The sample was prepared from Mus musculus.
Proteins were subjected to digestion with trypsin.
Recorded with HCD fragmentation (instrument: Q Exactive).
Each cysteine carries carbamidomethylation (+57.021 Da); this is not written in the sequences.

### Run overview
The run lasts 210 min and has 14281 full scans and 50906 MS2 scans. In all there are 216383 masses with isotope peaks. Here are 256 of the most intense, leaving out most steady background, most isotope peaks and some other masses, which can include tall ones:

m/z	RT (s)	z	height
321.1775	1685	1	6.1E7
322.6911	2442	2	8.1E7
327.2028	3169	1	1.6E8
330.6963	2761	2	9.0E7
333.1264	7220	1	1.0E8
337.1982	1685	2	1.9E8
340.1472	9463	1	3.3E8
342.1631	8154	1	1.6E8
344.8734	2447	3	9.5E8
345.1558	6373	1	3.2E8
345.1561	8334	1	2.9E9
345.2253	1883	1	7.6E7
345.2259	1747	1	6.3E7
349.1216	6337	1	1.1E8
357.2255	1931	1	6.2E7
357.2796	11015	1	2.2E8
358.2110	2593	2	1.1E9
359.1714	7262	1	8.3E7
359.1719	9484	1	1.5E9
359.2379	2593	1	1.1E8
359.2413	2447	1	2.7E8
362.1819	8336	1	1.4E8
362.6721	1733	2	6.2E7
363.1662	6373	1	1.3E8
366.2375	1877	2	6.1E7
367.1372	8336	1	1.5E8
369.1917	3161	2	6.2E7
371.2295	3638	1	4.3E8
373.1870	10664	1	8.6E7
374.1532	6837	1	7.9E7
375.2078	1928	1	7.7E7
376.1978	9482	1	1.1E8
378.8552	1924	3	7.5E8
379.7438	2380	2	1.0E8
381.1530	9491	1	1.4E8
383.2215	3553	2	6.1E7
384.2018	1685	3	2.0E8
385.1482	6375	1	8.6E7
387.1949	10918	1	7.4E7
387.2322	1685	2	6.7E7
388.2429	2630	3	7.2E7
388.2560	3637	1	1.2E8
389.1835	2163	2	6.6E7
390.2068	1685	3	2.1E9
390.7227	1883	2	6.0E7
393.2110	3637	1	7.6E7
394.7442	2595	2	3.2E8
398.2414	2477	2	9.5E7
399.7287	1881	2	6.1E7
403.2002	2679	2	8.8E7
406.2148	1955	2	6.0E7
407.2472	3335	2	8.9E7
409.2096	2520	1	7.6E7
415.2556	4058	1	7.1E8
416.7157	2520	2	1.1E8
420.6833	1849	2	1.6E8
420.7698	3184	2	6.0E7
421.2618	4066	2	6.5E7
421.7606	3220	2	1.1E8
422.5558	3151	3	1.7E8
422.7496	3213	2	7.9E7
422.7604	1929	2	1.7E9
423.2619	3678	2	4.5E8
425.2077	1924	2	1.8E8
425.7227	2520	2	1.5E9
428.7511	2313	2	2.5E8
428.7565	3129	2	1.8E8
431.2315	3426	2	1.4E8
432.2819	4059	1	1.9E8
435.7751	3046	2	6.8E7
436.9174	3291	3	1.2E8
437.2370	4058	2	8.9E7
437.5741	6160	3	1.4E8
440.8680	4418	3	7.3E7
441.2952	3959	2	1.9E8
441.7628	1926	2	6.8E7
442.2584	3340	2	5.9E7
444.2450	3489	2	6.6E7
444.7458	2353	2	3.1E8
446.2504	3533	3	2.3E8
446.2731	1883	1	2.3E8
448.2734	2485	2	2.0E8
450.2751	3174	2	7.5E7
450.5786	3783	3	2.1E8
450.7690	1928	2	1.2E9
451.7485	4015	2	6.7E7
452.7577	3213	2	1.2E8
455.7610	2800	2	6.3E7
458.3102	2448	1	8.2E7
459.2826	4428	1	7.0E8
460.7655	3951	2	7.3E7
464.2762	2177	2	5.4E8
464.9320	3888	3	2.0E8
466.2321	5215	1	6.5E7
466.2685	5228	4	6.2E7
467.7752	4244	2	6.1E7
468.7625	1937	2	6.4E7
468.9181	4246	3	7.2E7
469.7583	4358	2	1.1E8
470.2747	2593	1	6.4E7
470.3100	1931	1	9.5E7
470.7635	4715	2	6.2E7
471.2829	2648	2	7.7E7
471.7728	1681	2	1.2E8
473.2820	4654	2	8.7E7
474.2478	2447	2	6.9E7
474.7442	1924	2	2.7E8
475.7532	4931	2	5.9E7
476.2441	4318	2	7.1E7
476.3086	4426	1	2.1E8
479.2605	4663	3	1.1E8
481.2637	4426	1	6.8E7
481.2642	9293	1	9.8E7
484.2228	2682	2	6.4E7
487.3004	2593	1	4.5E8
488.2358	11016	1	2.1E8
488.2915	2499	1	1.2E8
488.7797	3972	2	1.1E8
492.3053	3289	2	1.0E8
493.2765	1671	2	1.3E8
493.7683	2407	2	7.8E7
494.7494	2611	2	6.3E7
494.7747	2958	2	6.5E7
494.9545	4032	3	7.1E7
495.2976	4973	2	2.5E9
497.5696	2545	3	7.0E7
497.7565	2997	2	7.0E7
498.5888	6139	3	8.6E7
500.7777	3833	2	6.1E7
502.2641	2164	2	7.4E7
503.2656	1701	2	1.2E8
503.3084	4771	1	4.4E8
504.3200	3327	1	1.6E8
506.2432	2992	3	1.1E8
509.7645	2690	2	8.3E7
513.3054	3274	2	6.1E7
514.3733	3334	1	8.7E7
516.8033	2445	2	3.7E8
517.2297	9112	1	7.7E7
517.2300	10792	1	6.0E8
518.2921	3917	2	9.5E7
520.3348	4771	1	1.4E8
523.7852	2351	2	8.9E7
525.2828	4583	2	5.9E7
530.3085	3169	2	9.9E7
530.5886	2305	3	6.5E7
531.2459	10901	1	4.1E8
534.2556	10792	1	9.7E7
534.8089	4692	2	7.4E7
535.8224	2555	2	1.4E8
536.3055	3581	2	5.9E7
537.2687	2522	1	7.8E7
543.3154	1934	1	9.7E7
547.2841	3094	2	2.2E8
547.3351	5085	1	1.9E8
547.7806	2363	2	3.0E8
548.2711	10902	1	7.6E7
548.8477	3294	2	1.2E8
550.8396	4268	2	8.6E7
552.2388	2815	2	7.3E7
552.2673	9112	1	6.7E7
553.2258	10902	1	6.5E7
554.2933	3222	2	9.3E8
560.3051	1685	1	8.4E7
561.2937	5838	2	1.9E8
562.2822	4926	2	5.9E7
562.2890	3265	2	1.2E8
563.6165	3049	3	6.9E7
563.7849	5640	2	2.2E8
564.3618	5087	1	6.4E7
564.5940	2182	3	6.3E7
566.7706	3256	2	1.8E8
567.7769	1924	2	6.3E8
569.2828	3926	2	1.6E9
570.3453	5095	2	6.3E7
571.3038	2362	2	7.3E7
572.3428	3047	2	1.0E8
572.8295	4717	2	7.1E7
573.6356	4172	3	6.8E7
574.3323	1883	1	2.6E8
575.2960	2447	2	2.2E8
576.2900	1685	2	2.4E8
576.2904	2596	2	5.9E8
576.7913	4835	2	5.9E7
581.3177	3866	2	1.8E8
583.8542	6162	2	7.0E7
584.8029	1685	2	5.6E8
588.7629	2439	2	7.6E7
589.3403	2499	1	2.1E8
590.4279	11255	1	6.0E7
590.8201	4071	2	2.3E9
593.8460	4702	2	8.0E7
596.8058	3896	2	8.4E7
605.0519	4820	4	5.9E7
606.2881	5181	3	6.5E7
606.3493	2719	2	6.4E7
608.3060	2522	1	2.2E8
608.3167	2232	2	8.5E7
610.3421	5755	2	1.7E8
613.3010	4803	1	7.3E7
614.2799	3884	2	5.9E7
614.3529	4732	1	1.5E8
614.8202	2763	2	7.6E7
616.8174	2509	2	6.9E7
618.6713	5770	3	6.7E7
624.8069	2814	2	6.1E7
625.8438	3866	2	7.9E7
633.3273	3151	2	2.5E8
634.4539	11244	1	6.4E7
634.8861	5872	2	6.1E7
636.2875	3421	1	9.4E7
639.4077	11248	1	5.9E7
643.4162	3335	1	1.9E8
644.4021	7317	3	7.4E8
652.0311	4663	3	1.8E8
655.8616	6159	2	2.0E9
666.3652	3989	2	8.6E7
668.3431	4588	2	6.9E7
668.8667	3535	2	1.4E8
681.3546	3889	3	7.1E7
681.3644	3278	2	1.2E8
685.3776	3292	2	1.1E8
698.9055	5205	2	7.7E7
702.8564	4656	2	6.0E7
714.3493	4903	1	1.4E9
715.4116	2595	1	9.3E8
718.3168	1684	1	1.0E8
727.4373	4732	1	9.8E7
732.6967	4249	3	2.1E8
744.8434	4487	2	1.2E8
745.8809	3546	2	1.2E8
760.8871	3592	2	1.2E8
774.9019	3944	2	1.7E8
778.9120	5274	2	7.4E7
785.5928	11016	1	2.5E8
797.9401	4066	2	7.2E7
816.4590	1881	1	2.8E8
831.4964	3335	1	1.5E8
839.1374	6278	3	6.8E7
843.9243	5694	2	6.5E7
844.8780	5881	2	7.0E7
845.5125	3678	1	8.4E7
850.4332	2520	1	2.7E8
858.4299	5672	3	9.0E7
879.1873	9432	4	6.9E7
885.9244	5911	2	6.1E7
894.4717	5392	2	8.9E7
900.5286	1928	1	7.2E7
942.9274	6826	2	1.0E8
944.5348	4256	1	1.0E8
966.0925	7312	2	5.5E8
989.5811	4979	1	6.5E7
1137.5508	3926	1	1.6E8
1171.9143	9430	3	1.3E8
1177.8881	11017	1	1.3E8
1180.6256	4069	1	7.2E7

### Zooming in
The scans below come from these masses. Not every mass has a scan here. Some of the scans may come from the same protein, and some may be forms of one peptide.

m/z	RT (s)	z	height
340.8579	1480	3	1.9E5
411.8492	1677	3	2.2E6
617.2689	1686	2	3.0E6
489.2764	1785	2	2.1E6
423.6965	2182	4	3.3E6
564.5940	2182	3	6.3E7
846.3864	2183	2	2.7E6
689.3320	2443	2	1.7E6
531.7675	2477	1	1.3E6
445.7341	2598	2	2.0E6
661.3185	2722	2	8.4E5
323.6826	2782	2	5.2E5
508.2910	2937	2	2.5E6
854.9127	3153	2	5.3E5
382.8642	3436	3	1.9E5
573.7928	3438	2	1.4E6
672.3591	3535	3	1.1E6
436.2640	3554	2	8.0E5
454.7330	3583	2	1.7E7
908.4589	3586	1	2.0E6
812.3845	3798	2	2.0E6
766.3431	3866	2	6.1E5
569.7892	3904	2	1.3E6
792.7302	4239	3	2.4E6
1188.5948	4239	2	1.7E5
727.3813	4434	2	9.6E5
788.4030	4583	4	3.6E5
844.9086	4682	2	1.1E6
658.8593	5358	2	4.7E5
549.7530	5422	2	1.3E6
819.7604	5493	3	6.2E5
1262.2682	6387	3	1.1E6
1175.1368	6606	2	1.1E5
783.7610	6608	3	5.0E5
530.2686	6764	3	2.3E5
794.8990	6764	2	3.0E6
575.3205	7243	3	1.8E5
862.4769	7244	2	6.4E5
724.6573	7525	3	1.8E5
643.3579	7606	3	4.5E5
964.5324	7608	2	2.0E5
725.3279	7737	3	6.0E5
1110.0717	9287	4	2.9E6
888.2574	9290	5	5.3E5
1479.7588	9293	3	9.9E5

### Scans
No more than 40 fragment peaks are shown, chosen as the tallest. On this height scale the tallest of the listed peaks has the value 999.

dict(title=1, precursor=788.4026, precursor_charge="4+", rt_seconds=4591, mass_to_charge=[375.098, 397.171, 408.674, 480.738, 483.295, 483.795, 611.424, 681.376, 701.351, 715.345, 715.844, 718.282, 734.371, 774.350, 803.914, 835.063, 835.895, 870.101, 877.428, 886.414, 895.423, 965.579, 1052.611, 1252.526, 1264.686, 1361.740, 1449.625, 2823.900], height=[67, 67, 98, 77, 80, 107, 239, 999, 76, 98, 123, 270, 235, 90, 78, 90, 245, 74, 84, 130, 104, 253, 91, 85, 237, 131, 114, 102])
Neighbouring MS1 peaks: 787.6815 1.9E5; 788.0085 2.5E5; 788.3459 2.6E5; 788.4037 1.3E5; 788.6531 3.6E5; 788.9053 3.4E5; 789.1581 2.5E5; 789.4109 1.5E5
Best hit: HRGPSAQPEPDTGVTASTPPDSPQEPLLLR (prob. 90%)
Source protein: Transmembrane and ubiquitin-like domain-containing protein 1 (Tmub1, Q9JMG3)
Identified fragments: int. PPDS at 397.171; b9(2+) at 480.738; y8(2+) at 483.295; y5 at 611.424; y12(2+) at 681.376; b14(2+) at 715.345; b14(2+) M+1 at 715.844; b7 at 734.371; b17-H2O(2+) at 835.895; b18-H2O(2+) at 886.414; b18(2+) at 895.423; y8 at 965.579; y9 at 1052.611; y11 at 1264.686; y12 at 1361.740

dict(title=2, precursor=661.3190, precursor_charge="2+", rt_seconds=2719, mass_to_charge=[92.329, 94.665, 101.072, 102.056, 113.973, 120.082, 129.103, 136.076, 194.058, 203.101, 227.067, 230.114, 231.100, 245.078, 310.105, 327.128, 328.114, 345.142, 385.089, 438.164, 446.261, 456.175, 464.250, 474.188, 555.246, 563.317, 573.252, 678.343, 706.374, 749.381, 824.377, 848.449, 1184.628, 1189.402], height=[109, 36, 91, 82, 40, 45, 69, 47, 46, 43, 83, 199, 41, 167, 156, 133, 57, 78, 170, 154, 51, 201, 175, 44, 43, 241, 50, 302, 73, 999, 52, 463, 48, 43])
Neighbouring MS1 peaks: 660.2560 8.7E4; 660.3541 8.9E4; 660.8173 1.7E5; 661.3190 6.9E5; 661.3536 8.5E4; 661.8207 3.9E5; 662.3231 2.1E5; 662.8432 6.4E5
Best hit: EDTQVADVTTSR (prob. 99%)
Source protein: Fatty acid synthase (Fasn, P19096)
Identified fragments: imm Q at 101.072; a1 at 102.056; b2-H2O at 227.067; int. TQ at 230.114; b2 at 245.078; int. DTQ-H2O at 327.128; b3-H2O at 328.114; int. DTQ at 345.142; b4-H2O at 456.175; y4 at 464.250; b4 at 474.188; b5-H2O at 555.246; y5 at 563.317; b5 at 573.252; y6 at 678.343; y7 at 749.381; y8 at 848.449

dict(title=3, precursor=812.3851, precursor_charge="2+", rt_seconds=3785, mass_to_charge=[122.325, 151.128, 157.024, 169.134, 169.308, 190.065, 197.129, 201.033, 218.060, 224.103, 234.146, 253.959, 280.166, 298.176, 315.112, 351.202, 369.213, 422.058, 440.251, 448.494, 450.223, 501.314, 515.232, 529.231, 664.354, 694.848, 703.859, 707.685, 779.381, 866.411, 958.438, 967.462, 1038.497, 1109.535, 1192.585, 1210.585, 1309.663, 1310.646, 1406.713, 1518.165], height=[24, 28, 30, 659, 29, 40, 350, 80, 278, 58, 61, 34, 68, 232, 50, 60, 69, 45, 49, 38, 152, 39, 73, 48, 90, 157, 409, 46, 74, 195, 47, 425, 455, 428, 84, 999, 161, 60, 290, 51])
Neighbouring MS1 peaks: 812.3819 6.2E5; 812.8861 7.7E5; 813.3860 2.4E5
Best hit: GCPVTAATSDLTSESK (prob. 99%)
Source protein: Holocytochrome c-type synthase (Hccs, P53702)
Identified fragments: int. PV-CO at 169.134; a2 at 190.065; int. PV at 197.129; b2 at 218.060; y2 at 234.146; int. PVT-H2O at 280.166; int. PVT at 298.176; b3 at 315.112; int. PVTA at 369.213; int. PVTAA at 440.251; y4 at 450.223; b5 at 515.232; y6 at 664.354; y14-H2O(2+) at 694.848; y14(2+) at 703.859; y7 at 779.381; y8 at 866.411; y9 at 967.462; y10 at 1038.497; y11 at 1109.535; y12-H2O at 1192.585; y12 at 1210.585; y13 at 1309.663; y14 at 1406.713

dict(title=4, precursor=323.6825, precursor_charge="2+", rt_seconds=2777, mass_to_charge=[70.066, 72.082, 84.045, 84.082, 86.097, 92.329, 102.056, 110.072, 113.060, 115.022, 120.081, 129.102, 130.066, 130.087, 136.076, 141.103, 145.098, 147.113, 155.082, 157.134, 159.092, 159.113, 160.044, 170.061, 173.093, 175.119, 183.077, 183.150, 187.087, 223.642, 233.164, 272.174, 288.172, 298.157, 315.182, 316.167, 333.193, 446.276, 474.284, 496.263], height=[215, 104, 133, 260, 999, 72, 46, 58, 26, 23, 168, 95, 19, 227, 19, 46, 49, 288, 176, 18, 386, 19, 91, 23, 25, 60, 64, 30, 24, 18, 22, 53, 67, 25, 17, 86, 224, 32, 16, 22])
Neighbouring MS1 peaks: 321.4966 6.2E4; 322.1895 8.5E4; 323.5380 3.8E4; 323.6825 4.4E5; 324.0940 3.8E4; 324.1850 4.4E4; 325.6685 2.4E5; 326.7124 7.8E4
Best hit: not identified

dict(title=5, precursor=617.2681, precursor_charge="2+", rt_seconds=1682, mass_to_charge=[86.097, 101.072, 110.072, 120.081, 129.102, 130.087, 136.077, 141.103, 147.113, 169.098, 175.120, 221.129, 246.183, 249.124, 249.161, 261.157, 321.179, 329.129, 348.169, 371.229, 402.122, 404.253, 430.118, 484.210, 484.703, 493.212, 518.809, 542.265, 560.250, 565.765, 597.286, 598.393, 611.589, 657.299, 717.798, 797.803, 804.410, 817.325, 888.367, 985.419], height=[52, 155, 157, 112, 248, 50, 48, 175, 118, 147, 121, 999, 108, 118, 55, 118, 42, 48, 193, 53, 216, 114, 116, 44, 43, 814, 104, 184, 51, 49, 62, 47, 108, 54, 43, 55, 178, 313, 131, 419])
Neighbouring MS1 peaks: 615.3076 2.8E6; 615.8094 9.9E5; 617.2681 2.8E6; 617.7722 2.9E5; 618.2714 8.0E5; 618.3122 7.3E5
Best hit: TFPACDGSHNK (prob. 90%)
Source protein: CDGSH iron-sulfur domain-containing protein 2 (Cisd2, Q9CQB5)
Identified fragments: imm H at 110.072; imm F at 120.081; y1-H2O at 129.102; y1-NH3 at 130.087; int. PA-CO at 141.103; y1 at 147.113; int. PA at 169.098; a2 at 221.129; b2 at 249.124; y2 at 261.157; int. PAC at 329.129; y9-H2O(2+) at 484.210; y9-NH3(2+) at 484.703; y9(2+) at 493.212; y5 at 542.265; y6 at 657.299; y7 at 817.325; y8 at 888.367; y9 at 985.419

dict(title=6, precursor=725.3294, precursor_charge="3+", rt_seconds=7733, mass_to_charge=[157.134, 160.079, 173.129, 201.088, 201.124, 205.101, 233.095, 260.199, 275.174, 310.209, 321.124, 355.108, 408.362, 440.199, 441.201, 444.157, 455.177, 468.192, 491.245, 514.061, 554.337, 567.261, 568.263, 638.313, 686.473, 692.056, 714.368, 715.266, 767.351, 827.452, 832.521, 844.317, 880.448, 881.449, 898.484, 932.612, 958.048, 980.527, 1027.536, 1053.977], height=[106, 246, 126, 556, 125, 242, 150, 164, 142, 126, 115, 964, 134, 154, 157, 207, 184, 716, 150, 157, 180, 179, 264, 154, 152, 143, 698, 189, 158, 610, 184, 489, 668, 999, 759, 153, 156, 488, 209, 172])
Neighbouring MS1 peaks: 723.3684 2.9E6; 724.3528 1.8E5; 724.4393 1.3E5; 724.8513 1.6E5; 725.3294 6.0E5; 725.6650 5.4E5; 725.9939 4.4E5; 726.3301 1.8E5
Best hit: MTPGCEAEAEAEALCFFIK (prob. 90%)
Source protein: Fatty acid synthase (Fasn, P19096)
Identified fragments: a2 at 205.101; b2 at 233.095; y2 at 260.199; int. PGCE at 444.157; int. CFF at 455.177; y4 at 554.337; int. LCFF at 568.263; y5 at 714.368; y6 at 827.452; y7-NH3 at 881.449; y7 at 898.484; y8 at 1027.536

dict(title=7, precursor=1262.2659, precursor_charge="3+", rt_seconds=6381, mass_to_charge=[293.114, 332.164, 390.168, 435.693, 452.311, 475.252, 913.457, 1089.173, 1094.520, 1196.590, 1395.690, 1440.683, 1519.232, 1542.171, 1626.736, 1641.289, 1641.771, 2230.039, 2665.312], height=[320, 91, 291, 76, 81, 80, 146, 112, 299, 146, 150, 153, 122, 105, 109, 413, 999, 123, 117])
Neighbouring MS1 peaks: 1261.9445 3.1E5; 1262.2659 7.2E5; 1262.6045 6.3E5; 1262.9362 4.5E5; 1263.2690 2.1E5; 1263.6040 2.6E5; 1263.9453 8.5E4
Best hit: YEPIPFSASMNESTPTGITDHIAQGPEPNLEESPK with an M+1 precursor (prob. 30%); YEPIPFSASMN[Deamidated]ESTPTGITDHIAQGPEPNLEESPK (prob. 20%)
Source protein: OCIA domain-containing protein 1 (Ociad1, Q9CRD0), if the peptide is right
Identified fragments (first sequence): b2 at 293.114; int. PFS at 332.164; b3 at 390.168; y8 at 913.457; y11 at 1196.590; y13 at 1395.690; y29(2+) at 1519.232; y31(2+) at 1641.289

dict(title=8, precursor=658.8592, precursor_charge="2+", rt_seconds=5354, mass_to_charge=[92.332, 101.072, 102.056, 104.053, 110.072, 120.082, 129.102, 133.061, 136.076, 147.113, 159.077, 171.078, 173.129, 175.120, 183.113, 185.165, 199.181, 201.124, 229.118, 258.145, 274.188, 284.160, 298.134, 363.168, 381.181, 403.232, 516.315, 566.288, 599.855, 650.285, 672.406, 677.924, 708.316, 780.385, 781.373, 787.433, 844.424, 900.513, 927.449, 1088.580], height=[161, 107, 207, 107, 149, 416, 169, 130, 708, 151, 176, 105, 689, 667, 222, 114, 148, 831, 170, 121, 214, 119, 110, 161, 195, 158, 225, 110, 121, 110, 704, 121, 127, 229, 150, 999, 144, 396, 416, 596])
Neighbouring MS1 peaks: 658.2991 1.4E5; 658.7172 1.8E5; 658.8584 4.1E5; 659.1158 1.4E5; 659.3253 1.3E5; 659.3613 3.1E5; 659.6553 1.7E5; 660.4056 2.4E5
Best hit: EVSTLDGVLEVR (prob. 99%)
Source protein: Zinc transporter 6 (Slc30a6, Q8BJM5)
Identified fragments: a1 at 102.056; y1 at 175.120; a2 at 201.124; b2 at 229.118; y2 at 274.188; y3 at 403.232; y4 at 516.315; y6 at 672.406; y7 at 787.433; y8 at 900.513

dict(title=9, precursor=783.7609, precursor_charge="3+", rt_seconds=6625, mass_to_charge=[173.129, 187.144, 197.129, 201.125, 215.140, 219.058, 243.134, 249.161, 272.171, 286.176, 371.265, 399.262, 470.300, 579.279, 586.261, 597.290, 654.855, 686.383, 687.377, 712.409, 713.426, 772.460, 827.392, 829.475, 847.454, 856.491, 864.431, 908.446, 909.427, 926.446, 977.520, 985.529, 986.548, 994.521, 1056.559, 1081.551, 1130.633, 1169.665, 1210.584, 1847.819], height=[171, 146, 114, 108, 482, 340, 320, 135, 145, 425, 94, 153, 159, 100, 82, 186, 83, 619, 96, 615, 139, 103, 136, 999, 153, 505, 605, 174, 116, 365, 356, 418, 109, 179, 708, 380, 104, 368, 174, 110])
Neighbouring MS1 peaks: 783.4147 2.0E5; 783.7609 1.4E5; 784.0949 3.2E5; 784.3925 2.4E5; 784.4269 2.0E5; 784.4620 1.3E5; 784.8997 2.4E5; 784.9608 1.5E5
Best hit: TVEPPESSVPPVTSIGIDNLGLK (prob. 90%)
Source protein: Solute carrier family 35 member F2 (Slc35f2, Q7TML3)
Identified fragments: a2 at 173.129; b2 at 201.125; int. PPESSV at 597.290; y14(2+) at 712.409; y7 at 772.460; b8 at 827.392; y8 at 829.475; b9-H2O at 908.446; b9 at 926.446; y11 at 1130.633
Probably co-isolated: TIAIIAEGIPEALTR (2+, m/z 784.46): b2 at 215.140; b3 at 286.176; b4 at 399.262; y6 at 686.383; y8 at 856.491; y9 at 985.529

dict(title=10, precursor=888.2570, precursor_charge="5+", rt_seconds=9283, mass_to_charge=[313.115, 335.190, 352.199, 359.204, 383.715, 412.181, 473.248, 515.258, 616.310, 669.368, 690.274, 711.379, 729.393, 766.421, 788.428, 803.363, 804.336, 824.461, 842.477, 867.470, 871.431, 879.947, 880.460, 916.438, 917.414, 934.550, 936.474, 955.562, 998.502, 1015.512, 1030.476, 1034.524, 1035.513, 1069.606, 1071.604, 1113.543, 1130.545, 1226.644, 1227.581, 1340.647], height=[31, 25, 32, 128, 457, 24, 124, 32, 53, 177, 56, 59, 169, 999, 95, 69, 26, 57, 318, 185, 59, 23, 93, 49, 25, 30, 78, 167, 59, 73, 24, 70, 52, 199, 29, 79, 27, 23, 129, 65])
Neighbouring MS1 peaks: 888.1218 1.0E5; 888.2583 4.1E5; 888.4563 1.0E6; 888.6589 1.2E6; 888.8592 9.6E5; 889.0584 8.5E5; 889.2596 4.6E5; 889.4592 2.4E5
Best hit: THLYTLILNPDNSFEILVDQSVVNSGNLLNDMTPPVNPSR (prob. 90%)
Source protein: Calnexin (Canx, P35564)
Identified fragments: y6(2+) at 335.190; b3 at 352.199; y3 at 359.204; y7(2+) at 383.715; y4 at 473.248; b4 at 515.258; b5 at 616.310; y6 at 669.368; int. PDNSFE at 690.274; b6-H2O at 711.379; b6 at 729.393; y7 at 766.421; b7-H2O at 824.461; b7 at 842.477; y8 at 867.470; b15-NH3(2+) at 871.431; b15(2+) at 879.947; b16(2+) at 936.474; b8 at 955.562; y9 at 998.502; b9 at 1069.606; y10 at 1113.543; y11 at 1227.581

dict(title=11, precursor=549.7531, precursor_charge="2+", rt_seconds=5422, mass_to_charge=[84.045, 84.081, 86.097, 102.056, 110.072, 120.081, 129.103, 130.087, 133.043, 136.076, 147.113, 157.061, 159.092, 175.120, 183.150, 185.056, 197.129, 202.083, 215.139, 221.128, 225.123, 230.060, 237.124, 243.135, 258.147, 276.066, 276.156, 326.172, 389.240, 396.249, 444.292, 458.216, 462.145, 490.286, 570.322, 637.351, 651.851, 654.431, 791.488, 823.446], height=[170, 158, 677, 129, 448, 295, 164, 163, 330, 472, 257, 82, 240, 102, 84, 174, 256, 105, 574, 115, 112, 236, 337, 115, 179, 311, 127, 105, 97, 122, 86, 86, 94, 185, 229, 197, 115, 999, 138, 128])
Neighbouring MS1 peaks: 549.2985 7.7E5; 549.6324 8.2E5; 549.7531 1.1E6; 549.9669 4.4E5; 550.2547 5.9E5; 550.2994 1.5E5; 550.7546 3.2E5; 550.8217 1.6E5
Best hit: CDWFTLEK (prob. 99%)
Source protein: Inositol 1,4,5-triphosphate receptor associated 2 (Irag2, Q60664)
Identified fragments: imm E-H2O at 84.045; imm K-NH3 at 84.081; imm L/I at 86.097; imm E at 102.056; imm F at 120.081; y1-H2O at 129.103; y1-NH3 at 130.087; a1 at 133.043; y1 at 147.113; imm W at 159.092; y2-H2O at 258.147; b2 at 276.066; y2 at 276.156; y3 at 389.240; b3 at 462.145; y4 at 490.286; y5 at 637.351

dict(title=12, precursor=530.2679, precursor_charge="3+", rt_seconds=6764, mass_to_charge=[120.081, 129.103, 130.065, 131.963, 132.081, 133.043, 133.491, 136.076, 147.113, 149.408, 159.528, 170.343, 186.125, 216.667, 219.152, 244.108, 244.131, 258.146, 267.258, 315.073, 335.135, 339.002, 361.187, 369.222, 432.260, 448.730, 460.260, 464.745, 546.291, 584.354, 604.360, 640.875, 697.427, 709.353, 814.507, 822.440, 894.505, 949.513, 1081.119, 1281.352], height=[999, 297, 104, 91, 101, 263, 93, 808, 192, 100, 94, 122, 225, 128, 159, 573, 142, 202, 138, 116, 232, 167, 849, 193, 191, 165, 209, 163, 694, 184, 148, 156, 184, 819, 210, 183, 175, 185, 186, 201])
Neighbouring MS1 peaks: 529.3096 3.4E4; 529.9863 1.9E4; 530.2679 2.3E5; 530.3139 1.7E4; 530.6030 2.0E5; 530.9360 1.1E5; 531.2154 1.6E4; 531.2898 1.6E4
Best hit: VFNVFCLYGNVEK (prob. 99%)
Source protein: Heterogeneous nuclear ribonucleoprotein L (Hnrnpl, Q8R081)
Identified fragments: imm F at 120.081; y1-H2O at 129.103; imm C(cam) at 133.043; imm Y at 136.076; y1 at 147.113; a2 at 219.152; y2-H2O at 258.146; int. YGN at 335.135; b3 at 361.187; a4 at 432.260; b4 at 460.260; y5 at 546.291; y6 at 709.353; y7 at 822.440

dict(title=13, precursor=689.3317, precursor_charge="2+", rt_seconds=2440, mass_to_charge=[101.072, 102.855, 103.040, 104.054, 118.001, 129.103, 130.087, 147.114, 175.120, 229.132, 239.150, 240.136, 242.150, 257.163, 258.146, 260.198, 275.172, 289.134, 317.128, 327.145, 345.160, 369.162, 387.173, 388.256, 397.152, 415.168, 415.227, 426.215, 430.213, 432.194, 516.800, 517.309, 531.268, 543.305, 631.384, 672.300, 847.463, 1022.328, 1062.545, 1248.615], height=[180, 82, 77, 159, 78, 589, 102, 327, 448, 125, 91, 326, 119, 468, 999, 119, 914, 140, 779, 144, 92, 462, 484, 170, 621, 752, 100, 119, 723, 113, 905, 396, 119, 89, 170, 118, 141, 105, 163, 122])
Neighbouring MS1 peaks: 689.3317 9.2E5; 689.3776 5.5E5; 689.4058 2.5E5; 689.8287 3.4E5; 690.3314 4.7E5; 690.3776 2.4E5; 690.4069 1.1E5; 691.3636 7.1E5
Best hit: no peptide assigned

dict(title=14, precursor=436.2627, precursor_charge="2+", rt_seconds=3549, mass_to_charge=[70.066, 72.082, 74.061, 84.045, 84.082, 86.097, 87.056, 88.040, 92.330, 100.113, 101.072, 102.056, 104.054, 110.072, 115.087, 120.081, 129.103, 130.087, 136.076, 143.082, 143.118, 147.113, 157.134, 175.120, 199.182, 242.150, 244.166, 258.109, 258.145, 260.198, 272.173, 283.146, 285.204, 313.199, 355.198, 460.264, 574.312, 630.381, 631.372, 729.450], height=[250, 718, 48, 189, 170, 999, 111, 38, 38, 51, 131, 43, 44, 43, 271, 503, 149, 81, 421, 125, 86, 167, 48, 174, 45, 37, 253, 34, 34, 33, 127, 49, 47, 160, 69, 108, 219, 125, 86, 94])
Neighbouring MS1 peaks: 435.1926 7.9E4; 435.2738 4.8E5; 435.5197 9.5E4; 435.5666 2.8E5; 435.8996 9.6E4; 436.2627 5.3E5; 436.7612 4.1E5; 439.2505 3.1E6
Best hit: KPPHPAPK (prob. 35%)
Source protein: Uncharacterized protein (2610303A01Rik, Q8BMX7), if the peptide is right
Identified fragments: imm P at 70.066; imm K-NH3 at 84.082; imm H at 110.072; y1-H2O at 129.103; y1-NH3 at 130.087; y1 at 147.113; y2 at 244.166; b4 at 460.264

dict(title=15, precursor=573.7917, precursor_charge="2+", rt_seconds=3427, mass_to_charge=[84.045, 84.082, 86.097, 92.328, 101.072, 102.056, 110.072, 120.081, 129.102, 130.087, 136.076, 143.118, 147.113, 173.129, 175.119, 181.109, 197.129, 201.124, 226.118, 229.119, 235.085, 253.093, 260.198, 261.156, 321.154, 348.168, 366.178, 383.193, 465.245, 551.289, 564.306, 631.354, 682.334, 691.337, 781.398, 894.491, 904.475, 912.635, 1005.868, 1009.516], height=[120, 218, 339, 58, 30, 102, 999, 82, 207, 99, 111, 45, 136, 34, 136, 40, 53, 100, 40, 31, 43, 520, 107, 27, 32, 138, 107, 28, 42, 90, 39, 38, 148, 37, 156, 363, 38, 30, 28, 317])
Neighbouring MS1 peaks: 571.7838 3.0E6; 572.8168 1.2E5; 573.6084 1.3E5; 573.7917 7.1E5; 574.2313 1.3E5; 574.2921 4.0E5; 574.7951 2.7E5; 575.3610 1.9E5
Best hit: HDLVMNVYR (prob. 99%)
Source protein: Fatty acid synthase (Fasn, P19096)
Identified fragments: imm L/I at 86.097; imm H at 110.072; imm Y at 136.076; y1 at 175.119; int. DL-CO at 201.124; int. DL at 229.119; b2-H2O at 235.085; b2 at 253.093; y2-NH3 at 321.154; b3-H2O at 348.168; b3 at 366.178; b4 at 465.245; y4 at 551.289; y5 at 682.334; y6 at 781.398; y7 at 894.491; y8 at 1009.516

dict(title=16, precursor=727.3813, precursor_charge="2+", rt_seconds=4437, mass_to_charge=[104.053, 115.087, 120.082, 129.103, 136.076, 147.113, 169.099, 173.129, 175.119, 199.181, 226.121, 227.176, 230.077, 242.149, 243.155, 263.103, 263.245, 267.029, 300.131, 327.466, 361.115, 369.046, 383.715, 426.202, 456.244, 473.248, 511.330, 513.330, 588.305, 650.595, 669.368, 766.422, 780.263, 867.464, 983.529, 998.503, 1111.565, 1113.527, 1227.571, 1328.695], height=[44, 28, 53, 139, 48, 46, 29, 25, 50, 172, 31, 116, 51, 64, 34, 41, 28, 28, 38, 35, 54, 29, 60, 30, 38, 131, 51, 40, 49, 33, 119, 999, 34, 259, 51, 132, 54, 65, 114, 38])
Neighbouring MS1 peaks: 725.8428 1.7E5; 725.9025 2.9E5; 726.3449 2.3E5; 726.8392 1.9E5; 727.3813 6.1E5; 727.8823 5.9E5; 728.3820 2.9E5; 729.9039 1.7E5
Against scan 10, the neutral mass is about 2983.50 Da lighter. Shared peaks include scan 10's y4, y6, y7, y7(2+), y8, y9, y10 and y11.
Best hit: LLNDMTPPVNPSR (prob. 99%)
Source protein: Calnexin (Canx, P35564)
Identified fragments: imm M at 104.053; y1 at 175.119; a2 at 199.181; b2 at 227.176; int. ND at 230.077; int. NDM at 361.115; y7(2+) at 383.715; b4 at 456.244; y4 at 473.248; y6 at 669.368; y7 at 766.422; y8 at 867.464; y9 at 998.503; y10 at 1113.527; y11 at 1227.571

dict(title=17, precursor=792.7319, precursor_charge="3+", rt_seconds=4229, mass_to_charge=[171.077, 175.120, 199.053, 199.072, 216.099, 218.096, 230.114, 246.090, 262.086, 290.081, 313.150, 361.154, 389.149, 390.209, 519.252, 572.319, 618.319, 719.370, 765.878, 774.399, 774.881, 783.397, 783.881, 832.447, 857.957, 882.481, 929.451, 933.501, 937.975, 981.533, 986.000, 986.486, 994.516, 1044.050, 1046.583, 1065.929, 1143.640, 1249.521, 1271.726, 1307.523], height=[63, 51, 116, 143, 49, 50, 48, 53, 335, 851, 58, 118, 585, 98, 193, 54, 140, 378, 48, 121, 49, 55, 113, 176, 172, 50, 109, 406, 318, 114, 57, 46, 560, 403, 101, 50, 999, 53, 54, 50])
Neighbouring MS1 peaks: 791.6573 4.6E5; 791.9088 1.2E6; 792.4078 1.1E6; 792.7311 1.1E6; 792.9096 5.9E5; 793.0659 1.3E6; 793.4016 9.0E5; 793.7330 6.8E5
Best hit: CEVLCNQSNKPITLTVEQSR (prob. 99%)
Source protein: Transmembrane 9 superfamily member 4 (Tm9sf4, Q8BH24)
Identified fragments: y1 at 175.120; int. QS at 216.099; a2 at 262.086; b2 at 290.081; a3 at 361.154; b3 at 389.149; y3 at 390.209; y4 at 519.252; y10(2+) at 572.319; y5 at 618.319; y6 at 719.370; y7 at 832.447; y15(2+) at 857.957; b16(2+) at 929.451; y8 at 933.501; y16(2+) at 937.975; y17-NH3(2+) at 986.000; y17(2+) at 994.516; y18(2+) at 1044.050; y9 at 1046.583; y10 at 1143.640; y11 at 1271.726

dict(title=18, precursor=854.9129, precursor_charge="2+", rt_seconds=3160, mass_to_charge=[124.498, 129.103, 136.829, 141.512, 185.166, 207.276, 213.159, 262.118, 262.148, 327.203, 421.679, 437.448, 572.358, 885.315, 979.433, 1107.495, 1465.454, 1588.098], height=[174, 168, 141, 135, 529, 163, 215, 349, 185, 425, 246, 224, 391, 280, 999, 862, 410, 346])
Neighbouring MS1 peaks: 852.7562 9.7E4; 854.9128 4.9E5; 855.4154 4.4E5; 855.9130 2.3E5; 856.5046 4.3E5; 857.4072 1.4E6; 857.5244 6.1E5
Best hit: LVNFQQSENTSANEK (prob. 90%)
Source protein: Inositol 1,4,5-triphosphate receptor associated 2 (Irag2, Q60664)
Identified fragments: y1-H2O at 129.103; a2 at 185.166; b2 at 213.159; int. NF at 262.118; b3 at 327.203; y9 at 979.433; y10 at 1107.495

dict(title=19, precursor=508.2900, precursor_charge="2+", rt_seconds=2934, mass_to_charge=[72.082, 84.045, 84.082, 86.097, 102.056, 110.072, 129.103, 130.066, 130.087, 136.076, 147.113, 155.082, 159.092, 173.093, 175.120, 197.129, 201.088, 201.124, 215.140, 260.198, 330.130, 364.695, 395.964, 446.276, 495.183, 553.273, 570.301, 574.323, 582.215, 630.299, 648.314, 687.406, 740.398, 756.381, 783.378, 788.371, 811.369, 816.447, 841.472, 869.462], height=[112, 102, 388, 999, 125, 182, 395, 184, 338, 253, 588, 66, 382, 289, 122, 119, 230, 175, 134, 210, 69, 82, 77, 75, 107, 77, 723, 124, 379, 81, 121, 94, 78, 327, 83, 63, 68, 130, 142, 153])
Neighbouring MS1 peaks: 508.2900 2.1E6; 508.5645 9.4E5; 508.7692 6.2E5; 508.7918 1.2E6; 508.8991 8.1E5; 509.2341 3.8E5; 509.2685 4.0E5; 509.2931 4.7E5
Best hit: RVAQDWLK (prob. 90%)
Source protein: MICOS complex subunit Mic60 (Immt, Q8CAQ8)
Identified fragments: imm V at 72.082; imm Q-NH3 at 84.045; imm K-NH3 at 84.082; imm L/I at 86.097; y1-H2O at 129.103; y1-NH3 at 130.087; y1 at 147.113; imm W at 159.092; y2 at 260.198; y3 at 446.276; b5-NH3 at 553.273; b5 at 570.301; b6 at 756.381; a7 at 841.472; b7 at 869.462

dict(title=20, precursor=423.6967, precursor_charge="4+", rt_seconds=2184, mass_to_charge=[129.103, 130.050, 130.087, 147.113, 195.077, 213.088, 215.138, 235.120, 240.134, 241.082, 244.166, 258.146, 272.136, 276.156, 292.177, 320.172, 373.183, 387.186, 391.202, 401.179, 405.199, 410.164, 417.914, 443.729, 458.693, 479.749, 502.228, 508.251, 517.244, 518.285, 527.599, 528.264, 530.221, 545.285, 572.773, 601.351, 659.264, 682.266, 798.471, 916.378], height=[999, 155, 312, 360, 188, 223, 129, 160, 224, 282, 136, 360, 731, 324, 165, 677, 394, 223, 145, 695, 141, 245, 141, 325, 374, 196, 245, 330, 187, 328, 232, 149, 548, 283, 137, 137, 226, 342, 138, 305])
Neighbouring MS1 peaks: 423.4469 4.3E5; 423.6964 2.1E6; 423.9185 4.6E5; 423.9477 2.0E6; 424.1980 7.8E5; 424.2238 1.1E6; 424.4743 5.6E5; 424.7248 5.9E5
Best hit: RDEEEEEEKLEEK (prob. 99%)
Source protein: Calnexin (Canx, P35564)
Identified fragments: y1-H2O at 129.103; y1-NH3 at 130.087; y1 at 147.113; y2-H2O at 258.146; b2 at 272.136; y2 at 276.156; a3 at 373.183; y3-H2O at 387.186; b3 at 401.179; y3 at 405.199; y7-H2O(2+) at 443.729; a4 at 502.228; y8-H2O(2+) at 508.251; y4 at 518.285; b4 at 530.221; y9-H2O(2+) at 572.773; b5 at 659.264

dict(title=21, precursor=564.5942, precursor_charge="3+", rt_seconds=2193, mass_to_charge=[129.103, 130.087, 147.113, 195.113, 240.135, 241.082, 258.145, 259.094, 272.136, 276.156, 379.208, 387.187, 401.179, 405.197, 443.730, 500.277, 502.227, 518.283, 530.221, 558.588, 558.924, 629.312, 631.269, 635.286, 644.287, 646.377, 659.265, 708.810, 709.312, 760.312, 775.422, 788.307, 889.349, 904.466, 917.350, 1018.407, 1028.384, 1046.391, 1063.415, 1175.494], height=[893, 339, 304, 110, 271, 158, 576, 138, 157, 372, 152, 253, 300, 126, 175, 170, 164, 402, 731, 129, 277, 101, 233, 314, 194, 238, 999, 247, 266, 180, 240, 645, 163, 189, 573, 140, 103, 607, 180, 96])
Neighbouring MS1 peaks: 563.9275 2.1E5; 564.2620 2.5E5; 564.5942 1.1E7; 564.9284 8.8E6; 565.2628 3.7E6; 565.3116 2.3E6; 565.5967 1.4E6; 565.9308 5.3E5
Same neutral mass as scan 20, in a different charge state and at about the same time. Recurring here: scan 20's b2, b3, b4, b5, y1, y2, y3 and y4.
Best hit: RDEEEEEEKLEEK (prob. 99%)
Source protein: Calnexin (Canx, P35564)
Identified fragments: y1-H2O at 129.103; y1-NH3 at 130.087; y1 at 147.113; int. EE-H2O at 241.082; y2-H2O at 258.145; int. EE at 259.094; b2 at 272.136; y2 at 276.156; y6-H2O(2+) at 379.208; y3-H2O at 387.187; b3 at 401.179; y3 at 405.197; y7-H2O(2+) at 443.730; y4-H2O at 500.277; a4 at 502.227; y4 at 518.283; b4 at 530.221; precursor-H2O(3+) at 558.588; a5 at 631.269; b10-H2O(2+) at 635.286; b10(2+) at 644.287; y5 at 646.377; b5 at 659.265; b11(2+) at 708.810; b11(2+) M+1 at 709.312; a6 at 760.312; y6 at 775.422; b6 at 788.307; a7 at 889.349; y7 at 904.466; b7 at 917.350; b8-H2O at 1028.384; b8 at 1046.391

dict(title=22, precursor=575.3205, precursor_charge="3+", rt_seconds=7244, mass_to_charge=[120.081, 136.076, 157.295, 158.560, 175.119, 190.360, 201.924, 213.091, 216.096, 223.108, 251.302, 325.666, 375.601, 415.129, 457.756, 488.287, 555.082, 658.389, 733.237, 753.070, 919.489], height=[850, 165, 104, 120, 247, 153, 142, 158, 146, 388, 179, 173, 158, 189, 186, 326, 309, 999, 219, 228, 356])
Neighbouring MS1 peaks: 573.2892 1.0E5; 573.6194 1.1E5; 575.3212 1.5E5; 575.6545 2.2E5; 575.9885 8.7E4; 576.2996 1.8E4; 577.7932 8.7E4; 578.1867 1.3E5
Best hit: SYIITGGLGGFGLELAR (prob. 90%)
Source protein: Fatty acid synthase (Fasn, P19096)
Identified fragments: imm F at 120.081; imm Y at 136.076; y1 at 175.119; int. TGG at 216.096; a2 at 223.108; y4 at 488.287; y6 at 658.389; b10 at 919.489

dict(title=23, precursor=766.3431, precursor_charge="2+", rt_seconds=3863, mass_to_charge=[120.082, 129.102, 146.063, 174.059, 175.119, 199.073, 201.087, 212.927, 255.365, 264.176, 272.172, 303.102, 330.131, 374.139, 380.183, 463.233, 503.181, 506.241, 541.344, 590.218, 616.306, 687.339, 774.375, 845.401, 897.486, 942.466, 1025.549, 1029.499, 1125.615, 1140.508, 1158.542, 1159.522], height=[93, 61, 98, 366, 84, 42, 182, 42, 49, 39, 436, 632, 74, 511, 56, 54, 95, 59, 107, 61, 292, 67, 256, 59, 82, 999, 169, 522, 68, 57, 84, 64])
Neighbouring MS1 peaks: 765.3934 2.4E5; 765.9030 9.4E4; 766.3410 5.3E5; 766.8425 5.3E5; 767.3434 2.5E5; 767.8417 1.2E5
Best hit: [Acetyl]-MEAESPASAGASEPR (prob. 99%)
Source protein: Solute carrier family 35 member F2 (Slc35f2, Q7TML3)
Identified fragments: a1 at 146.063; b1 at 174.059; y1 at 175.119; int. EA at 201.087; y2 at 272.172; b2 at 303.102; int. EAE at 330.131; b3 at 374.139; b4 at 503.181; b5 at 590.218; y6 at 616.306; y7 at 687.339; y8 at 774.375; y10 at 942.466; y11 at 1029.499; y12 at 1158.542

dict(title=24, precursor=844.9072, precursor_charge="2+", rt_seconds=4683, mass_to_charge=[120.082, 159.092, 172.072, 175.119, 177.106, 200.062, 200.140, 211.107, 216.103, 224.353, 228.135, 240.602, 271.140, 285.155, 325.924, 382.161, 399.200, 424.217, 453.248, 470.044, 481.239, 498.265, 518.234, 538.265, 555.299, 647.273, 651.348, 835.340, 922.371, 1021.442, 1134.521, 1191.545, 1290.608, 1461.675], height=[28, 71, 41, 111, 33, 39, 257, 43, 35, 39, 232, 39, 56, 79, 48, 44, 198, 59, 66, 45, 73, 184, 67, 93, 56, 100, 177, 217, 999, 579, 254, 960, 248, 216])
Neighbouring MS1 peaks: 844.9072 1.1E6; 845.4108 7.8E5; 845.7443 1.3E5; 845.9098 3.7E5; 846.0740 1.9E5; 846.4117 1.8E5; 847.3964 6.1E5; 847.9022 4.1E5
Best hit: NLGNVGLVSGMENNDR (prob. 99%)
Source protein: Inositol 1,4,5-triphosphate receptor associated 2 (Irag2, Q60664)
Identified fragments: int. GN at 172.072; y1 at 175.119; a2 at 200.140; b2-NH3 at 211.107; b2 at 228.135; int. GNV at 271.140; b3 at 285.155; b4 at 399.200; b5-NH3 at 481.239; b5 at 498.265; y4 at 518.234; b6-NH3 at 538.265; b6 at 555.299; y5 at 647.273; b7-NH3 at 651.348; y7 at 835.340; y8 at 922.371; y9 at 1021.442; y10 at 1134.521; y11 at 1191.545; y12 at 1290.608; y14 at 1461.675

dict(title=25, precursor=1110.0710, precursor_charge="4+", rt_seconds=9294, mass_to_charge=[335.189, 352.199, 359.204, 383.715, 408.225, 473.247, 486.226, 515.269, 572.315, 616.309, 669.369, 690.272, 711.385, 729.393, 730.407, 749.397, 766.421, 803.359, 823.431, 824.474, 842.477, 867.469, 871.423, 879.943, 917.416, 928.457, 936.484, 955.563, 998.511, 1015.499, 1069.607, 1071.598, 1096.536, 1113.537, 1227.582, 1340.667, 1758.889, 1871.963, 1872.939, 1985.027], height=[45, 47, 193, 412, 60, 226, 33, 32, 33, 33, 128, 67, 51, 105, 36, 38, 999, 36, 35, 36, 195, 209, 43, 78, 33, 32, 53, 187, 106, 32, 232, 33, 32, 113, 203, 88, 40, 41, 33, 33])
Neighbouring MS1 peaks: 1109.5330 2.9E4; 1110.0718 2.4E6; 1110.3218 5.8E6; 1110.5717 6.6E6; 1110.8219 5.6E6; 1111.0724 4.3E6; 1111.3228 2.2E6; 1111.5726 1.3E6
Same neutral mass as scan 10, at another charge and at about the same time. The peaks in common include that scan's y6, y6(2+), y7, y7(2+), y8, y9, y10 and y11.
Best hit: THLYTLILNPDNSFEILVDQSVVNSGNLLNDMTPPVNPSR (prob. 99%)
Source protein: Calnexin (Canx, P35564)
Identified fragments: y6(2+) at 335.189; b3 at 352.199; y3 at 359.204; y7(2+) at 383.715; int. PPVN at 408.225; y4 at 473.247; y5 at 572.315; b5 at 616.309; y6 at 669.369; int. PDNSFE at 690.272; b6-H2O at 711.385; b6 at 729.393; y7-NH3 at 749.397; y7 at 766.421; b7-H2O at 824.474; b7 at 842.477; y8 at 867.469; b15-NH3(2+) at 871.423; b15(2+) at 879.943; b16(2+) at 936.484; b8 at 955.563; y9 at 998.511; b9 at 1069.607; y10 at 1113.537; y11 at 1227.582; y12 at 1340.667; b16 at 1871.963; b17 at 1985.027

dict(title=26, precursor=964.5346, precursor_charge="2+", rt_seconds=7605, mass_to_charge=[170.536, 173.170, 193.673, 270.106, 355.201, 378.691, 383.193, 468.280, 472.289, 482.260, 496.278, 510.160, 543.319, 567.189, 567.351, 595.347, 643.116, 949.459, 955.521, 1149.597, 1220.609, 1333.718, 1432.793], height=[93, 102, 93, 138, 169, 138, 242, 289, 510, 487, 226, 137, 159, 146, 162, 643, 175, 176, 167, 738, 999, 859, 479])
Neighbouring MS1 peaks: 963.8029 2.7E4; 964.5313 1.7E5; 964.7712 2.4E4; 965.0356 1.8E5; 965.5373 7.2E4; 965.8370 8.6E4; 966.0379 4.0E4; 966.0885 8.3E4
Best hit: LPNGLVIASLENYAPLSR with an M+1 precursor (prob. 90%)
Source protein: Cytochrome b-c1 complex subunit 2, mitochondrial (Uqcrc2, Q9DB77)
Identified fragments: y4 at 472.289; y5 at 543.319; y8 at 949.459; precursor-NH3(2+) at 955.521; y10 at 1149.597; y11 at 1220.609; y12 at 1333.718; y13 at 1432.793

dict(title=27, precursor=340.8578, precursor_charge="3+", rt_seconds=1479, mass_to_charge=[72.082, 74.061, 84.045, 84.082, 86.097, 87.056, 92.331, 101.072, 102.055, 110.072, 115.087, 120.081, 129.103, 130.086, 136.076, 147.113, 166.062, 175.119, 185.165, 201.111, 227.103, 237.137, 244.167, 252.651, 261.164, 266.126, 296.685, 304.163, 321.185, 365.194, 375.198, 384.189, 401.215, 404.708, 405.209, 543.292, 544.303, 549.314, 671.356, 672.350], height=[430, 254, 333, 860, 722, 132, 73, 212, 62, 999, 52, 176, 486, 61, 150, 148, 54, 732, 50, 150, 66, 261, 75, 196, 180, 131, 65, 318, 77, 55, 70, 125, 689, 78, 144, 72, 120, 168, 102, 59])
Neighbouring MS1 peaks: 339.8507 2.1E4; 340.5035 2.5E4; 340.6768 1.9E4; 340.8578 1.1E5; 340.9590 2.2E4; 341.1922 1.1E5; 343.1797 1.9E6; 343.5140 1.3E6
Best hit: LVHQAAPER (prob. 99%)
Source protein: Zinc finger protein 865 (Znf865, Q3U3I9)
Identified fragments: imm V at 72.082; imm E-H2O at 84.045; imm L/I at 86.097; imm Q at 101.072; imm E at 102.055; imm H at 110.072; y1 at 175.119; a2 at 185.165; y3(2+) at 201.111; int. PE at 227.103; int. VH at 237.137; int. HQ at 266.126; y2 at 304.163; int. VHQ at 365.194; y3-NH3 at 384.189; y3 at 401.215; y7(2+) at 404.708; y5 at 543.292; b5 at 549.314; y6 at 671.356

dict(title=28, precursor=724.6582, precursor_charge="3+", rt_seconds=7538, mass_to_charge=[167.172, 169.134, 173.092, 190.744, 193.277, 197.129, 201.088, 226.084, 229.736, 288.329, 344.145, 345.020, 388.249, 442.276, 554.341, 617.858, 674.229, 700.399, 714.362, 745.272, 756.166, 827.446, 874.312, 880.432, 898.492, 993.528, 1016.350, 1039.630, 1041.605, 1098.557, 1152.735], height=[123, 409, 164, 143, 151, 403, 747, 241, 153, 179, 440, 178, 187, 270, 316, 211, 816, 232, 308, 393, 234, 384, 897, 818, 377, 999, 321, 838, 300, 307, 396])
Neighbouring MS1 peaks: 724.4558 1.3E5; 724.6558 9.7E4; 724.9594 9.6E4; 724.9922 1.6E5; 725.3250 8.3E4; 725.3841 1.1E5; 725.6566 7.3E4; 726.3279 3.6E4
Best hit: M[Oxidation]TPGCE[Dehydrated]AEAEAEALCFFIK (prob. 15%); M[Oxidation]T[Dehydrated]PGCEAEAEAEALCFFIK (prob. 15%)
Source protein: Fatty acid synthase (Fasn, P19096), if the peptide is right
Identified fragments (first sequence): y4 at 554.341; b6 at 674.229; y5 at 714.362; b7 at 745.272; y6 at 827.446; b8 at 874.312; y7 at 898.492; y9 at 1098.557

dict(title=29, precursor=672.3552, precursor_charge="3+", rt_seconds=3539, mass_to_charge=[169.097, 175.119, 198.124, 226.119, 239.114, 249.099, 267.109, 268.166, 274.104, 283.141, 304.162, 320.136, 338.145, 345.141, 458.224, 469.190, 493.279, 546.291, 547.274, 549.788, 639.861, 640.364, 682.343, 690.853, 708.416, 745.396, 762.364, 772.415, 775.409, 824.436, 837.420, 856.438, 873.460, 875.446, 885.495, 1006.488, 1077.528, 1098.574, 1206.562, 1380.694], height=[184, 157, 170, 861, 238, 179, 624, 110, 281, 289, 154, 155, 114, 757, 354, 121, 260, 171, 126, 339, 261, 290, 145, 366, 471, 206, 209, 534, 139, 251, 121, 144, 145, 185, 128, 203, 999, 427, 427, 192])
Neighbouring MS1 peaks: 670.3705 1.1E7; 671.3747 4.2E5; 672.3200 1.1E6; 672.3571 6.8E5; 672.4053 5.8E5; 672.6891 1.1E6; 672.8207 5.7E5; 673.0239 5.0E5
Best hit: AAPQPAVPGQPQQGSFVAHK (prob. 90%)
Source protein: Zinc finger CCCH domain-containing protein 18 (Zc3h18, Q0P678)
Identified fragments: y10(2+) at 549.788; y13-NH3(2+) at 682.343; y13(2+) at 690.853; y7 at 745.396; y16(2+) at 824.436; y8-NH3 at 856.438; y8 at 873.460; y10 at 1098.574; y13 at 1380.694

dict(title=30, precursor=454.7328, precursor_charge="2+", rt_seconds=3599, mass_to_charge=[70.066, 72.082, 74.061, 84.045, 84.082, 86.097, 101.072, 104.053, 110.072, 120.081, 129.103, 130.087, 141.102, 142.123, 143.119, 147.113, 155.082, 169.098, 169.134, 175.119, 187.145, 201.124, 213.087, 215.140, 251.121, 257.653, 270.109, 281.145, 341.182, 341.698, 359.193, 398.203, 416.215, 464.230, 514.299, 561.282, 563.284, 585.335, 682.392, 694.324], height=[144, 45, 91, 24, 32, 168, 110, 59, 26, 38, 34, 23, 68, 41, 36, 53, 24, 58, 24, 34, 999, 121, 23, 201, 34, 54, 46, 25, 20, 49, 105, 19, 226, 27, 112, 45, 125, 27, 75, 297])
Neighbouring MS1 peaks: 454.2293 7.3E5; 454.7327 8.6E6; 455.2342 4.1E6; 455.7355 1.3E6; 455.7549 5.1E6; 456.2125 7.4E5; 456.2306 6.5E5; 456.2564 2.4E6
Best hit: TIMFGPDK (prob. 99%)
Source protein: Calnexin (Canx, P35564) (or a close relative)
Identified fragments: imm P at 70.066; a1 at 74.061; imm K-NH3 at 84.082; imm L/I at 86.097; imm M at 104.053; imm F at 120.081; y1-H2O at 129.103; y1-NH3 at 130.087; y1 at 147.113; int. GP at 155.082; a2 at 187.145; int. PD at 213.087; b2 at 215.140; int. GPD at 270.109; y3-H2O at 341.182; y3 at 359.193; y4-H2O at 398.203; y4 at 416.215; y5 at 563.284; y6 at 694.324

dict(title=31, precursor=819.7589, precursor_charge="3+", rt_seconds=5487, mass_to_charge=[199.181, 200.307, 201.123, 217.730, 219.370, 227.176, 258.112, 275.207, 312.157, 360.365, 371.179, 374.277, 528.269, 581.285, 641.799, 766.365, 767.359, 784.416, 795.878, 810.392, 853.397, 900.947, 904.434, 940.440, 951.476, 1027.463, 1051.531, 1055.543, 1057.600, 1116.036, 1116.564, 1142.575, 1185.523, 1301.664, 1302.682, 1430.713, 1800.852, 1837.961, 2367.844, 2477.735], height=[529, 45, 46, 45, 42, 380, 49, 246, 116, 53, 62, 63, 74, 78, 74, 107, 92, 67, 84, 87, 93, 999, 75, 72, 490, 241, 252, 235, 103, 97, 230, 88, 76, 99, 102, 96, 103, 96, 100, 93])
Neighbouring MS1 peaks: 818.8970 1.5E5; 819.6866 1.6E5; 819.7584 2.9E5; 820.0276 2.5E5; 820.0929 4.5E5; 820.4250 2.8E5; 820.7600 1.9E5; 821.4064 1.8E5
Best hit: LLESLTPLCEEDNQAQEIVKK (prob. 99%)
Source protein: Inositol 1,4,5-triphosphate receptor associated 2 (Irag2, Q60664)
Identified fragments: a2 at 199.181; int. SL at 201.123; b2 at 227.176; y2 at 275.207; y3 at 374.277; y13(2+) at 795.878; y15(2+) at 900.947; y16(2+) at 951.476; y18(2+) at 1051.531; y9 at 1057.600; y19(2+) at 1116.036; y11 at 1301.664; y12 at 1430.713; y15 at 1800.852

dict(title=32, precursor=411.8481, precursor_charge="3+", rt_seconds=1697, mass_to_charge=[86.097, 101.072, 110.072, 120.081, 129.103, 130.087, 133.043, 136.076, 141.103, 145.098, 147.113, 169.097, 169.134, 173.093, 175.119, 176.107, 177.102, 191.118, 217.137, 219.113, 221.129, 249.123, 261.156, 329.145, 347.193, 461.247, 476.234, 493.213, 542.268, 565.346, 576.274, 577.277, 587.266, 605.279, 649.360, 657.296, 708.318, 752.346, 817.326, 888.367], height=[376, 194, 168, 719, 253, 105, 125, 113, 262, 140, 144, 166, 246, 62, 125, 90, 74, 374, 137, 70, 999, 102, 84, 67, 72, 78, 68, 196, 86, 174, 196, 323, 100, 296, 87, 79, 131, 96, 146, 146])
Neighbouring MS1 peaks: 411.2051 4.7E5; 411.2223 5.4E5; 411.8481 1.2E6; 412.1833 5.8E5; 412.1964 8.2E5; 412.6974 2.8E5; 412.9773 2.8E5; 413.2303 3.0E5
The same neutral mass as scan 5, at another charge and at about the same time. Recurring here: scan 5's b2, y1, y2, y5, y6, y7, y8 and y9(2+).
Best hit: TFPACDGSHNK (prob. 90%)
Source protein: CDGSH iron-sulfur domain-containing protein 2 (Cisd2, Q9CQB5)
Identified fragments: imm H at 110.072; imm F at 120.081; y1-H2O at 129.103; y1-NH3 at 130.087; imm C(cam) at 133.043; int. PA-CO at 141.103; y1 at 147.113; int. PA at 169.097; a2 at 221.129; b2 at 249.123; y2 at 261.156; y9(3+) at 329.145; y9(2+) at 493.213; y5 at 542.268; y6 at 657.296; y7 at 817.326; y8 at 888.367
Probably co-isolated: AFEEAEK (2+, m/z 412.20): b2 at 219.113; y3 at 347.193; y4 at 476.234; y5 at 605.279; y6 at 752.346

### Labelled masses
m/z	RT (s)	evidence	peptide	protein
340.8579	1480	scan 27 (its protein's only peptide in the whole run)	LVHQAAPER	Znf865 (rests on one peptide)
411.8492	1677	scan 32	TFPACDGSHNK	Cisd2
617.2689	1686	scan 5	TFPACDGSHNK	Cisd2
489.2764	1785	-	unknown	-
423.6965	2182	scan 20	RDEEEEEEKLEEK	Canx
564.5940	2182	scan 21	RDEEEEEEKLEEK	Canx
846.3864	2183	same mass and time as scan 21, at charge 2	RDEEEEEEKLEEK	Canx
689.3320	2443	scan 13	unknown	-
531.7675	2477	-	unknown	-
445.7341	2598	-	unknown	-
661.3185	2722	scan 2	EDTQVADVTTSR	Fasn
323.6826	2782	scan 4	unknown	-
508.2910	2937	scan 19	RVAQDWLK	Immt
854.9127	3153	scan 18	LVNFQQSENTSANEK	Irag2
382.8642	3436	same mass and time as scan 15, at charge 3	HDLVMNVYR	Fasn
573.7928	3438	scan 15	HDLVMNVYR	Fasn
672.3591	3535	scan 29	AAPQPAVPGQPQQGSFVAHK	Zc3h18
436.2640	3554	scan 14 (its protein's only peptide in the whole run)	KPPHPAPK (only a guess)	Uncharacterized protein (Q8BMX7), if the peptide is right (rests on one peptide)
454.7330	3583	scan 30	TIMFGPDK	Canx (or a close relative)
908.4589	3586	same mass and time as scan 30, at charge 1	TIMFGPDK	Canx (or a close relative)
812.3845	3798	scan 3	GCPVTAATSDLTSESK	Hccs
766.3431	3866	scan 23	[Acetyl]-MEAESPASAGASEPR	Slc35f2
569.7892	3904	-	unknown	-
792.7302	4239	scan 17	CEVLCNQSNKPITLTVEQSR	Tm9sf4
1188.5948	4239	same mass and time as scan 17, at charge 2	CEVLCNQSNKPITLTVEQSR	Tm9sf4
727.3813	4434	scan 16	LLNDMTPPVNPSR	Canx
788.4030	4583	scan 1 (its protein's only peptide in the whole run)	HRGPSAQPEPDTGVTASTPPDSPQEPLLLR	Tmub1 (rests on one peptide)
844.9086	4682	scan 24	NLGNVGLVSGMENNDR	Irag2
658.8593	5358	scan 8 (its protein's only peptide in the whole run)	EVSTLDGVLEVR	Slc30a6 (rests on one peptide)
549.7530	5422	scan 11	CDWFTLEK	Irag2
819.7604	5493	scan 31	LLESLTPLCEEDNQAQEIVKK	Irag2
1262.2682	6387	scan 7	YEPIPFSASMNESTPTGITDHIAQGPEPNLEESPK with an M+1 precursor (only a guess)	Ociad1, if the peptide is right
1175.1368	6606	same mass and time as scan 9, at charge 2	TVEPPESSVPPVTSIGIDNLGLK	Slc35f2
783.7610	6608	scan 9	TVEPPESSVPPVTSIGIDNLGLK	Slc35f2
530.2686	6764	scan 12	VFNVFCLYGNVEK	Hnrnpl
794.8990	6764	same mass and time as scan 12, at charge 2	VFNVFCLYGNVEK	Hnrnpl
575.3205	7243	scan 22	SYIITGGLGGFGLELAR	Fasn
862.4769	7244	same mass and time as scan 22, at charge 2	SYIITGGLGGFGLELAR	Fasn
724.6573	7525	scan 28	M[Oxidation]TPGCE[Dehydrated]AEAEAEALCFFIK (only a guess)	Fasn, if the peptide is right
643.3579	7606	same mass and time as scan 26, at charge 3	LPNGLVIASLENYAPLSR with an M+1 precursor	Uqcrc2
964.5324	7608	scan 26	LPNGLVIASLENYAPLSR with an M+1 precursor	Uqcrc2
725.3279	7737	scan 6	MTPGCEAEAEAEALCFFIK	Fasn
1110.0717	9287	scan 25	THLYTLILNPDNSFEILVDQSVVNSGNLLNDMTPPVNPSR	Canx
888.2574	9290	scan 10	THLYTLILNPDNSFEILVDQSVVNSGNLLNDMTPPVNPSR	Canx
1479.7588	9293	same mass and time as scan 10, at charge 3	THLYTLILNPDNSFEILVDQSVVNSGNLLNDMTPPVNPSR	Canx

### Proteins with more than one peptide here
- Scans 2, 6, 15 and 22: 4 peptides of Fatty acid synthase (Fasn, P19096). These scans cover residues 1072-1083, 1492-1500, 1879-1895 and 2348-2366 of its 2504 residues. Scan 28 may belong here too.
- Scans 9 and 23: 2 peptides of Solute carrier family 35 member F2 (Slc35f2, Q7TML3). These scans cover residues 1-15 and 339-361 of its 375 residues.
- Scans 10, 16, 20, 21, 25 and 30: 4 peptides of Calnexin (Canx, P35564). These scans cover residues 187-194, 236-275 and 538-550 of its 591 residues. 1 of the peptides could also come from a close relative.
- Scans 11, 18, 24 and 31: 4 peptides of Inositol 1,4,5-triphosphate receptor associated 2 (Irag2, Q60664). These scans cover residues 178-192, 207-214, 240-260 and 366-381 of its 539 residues.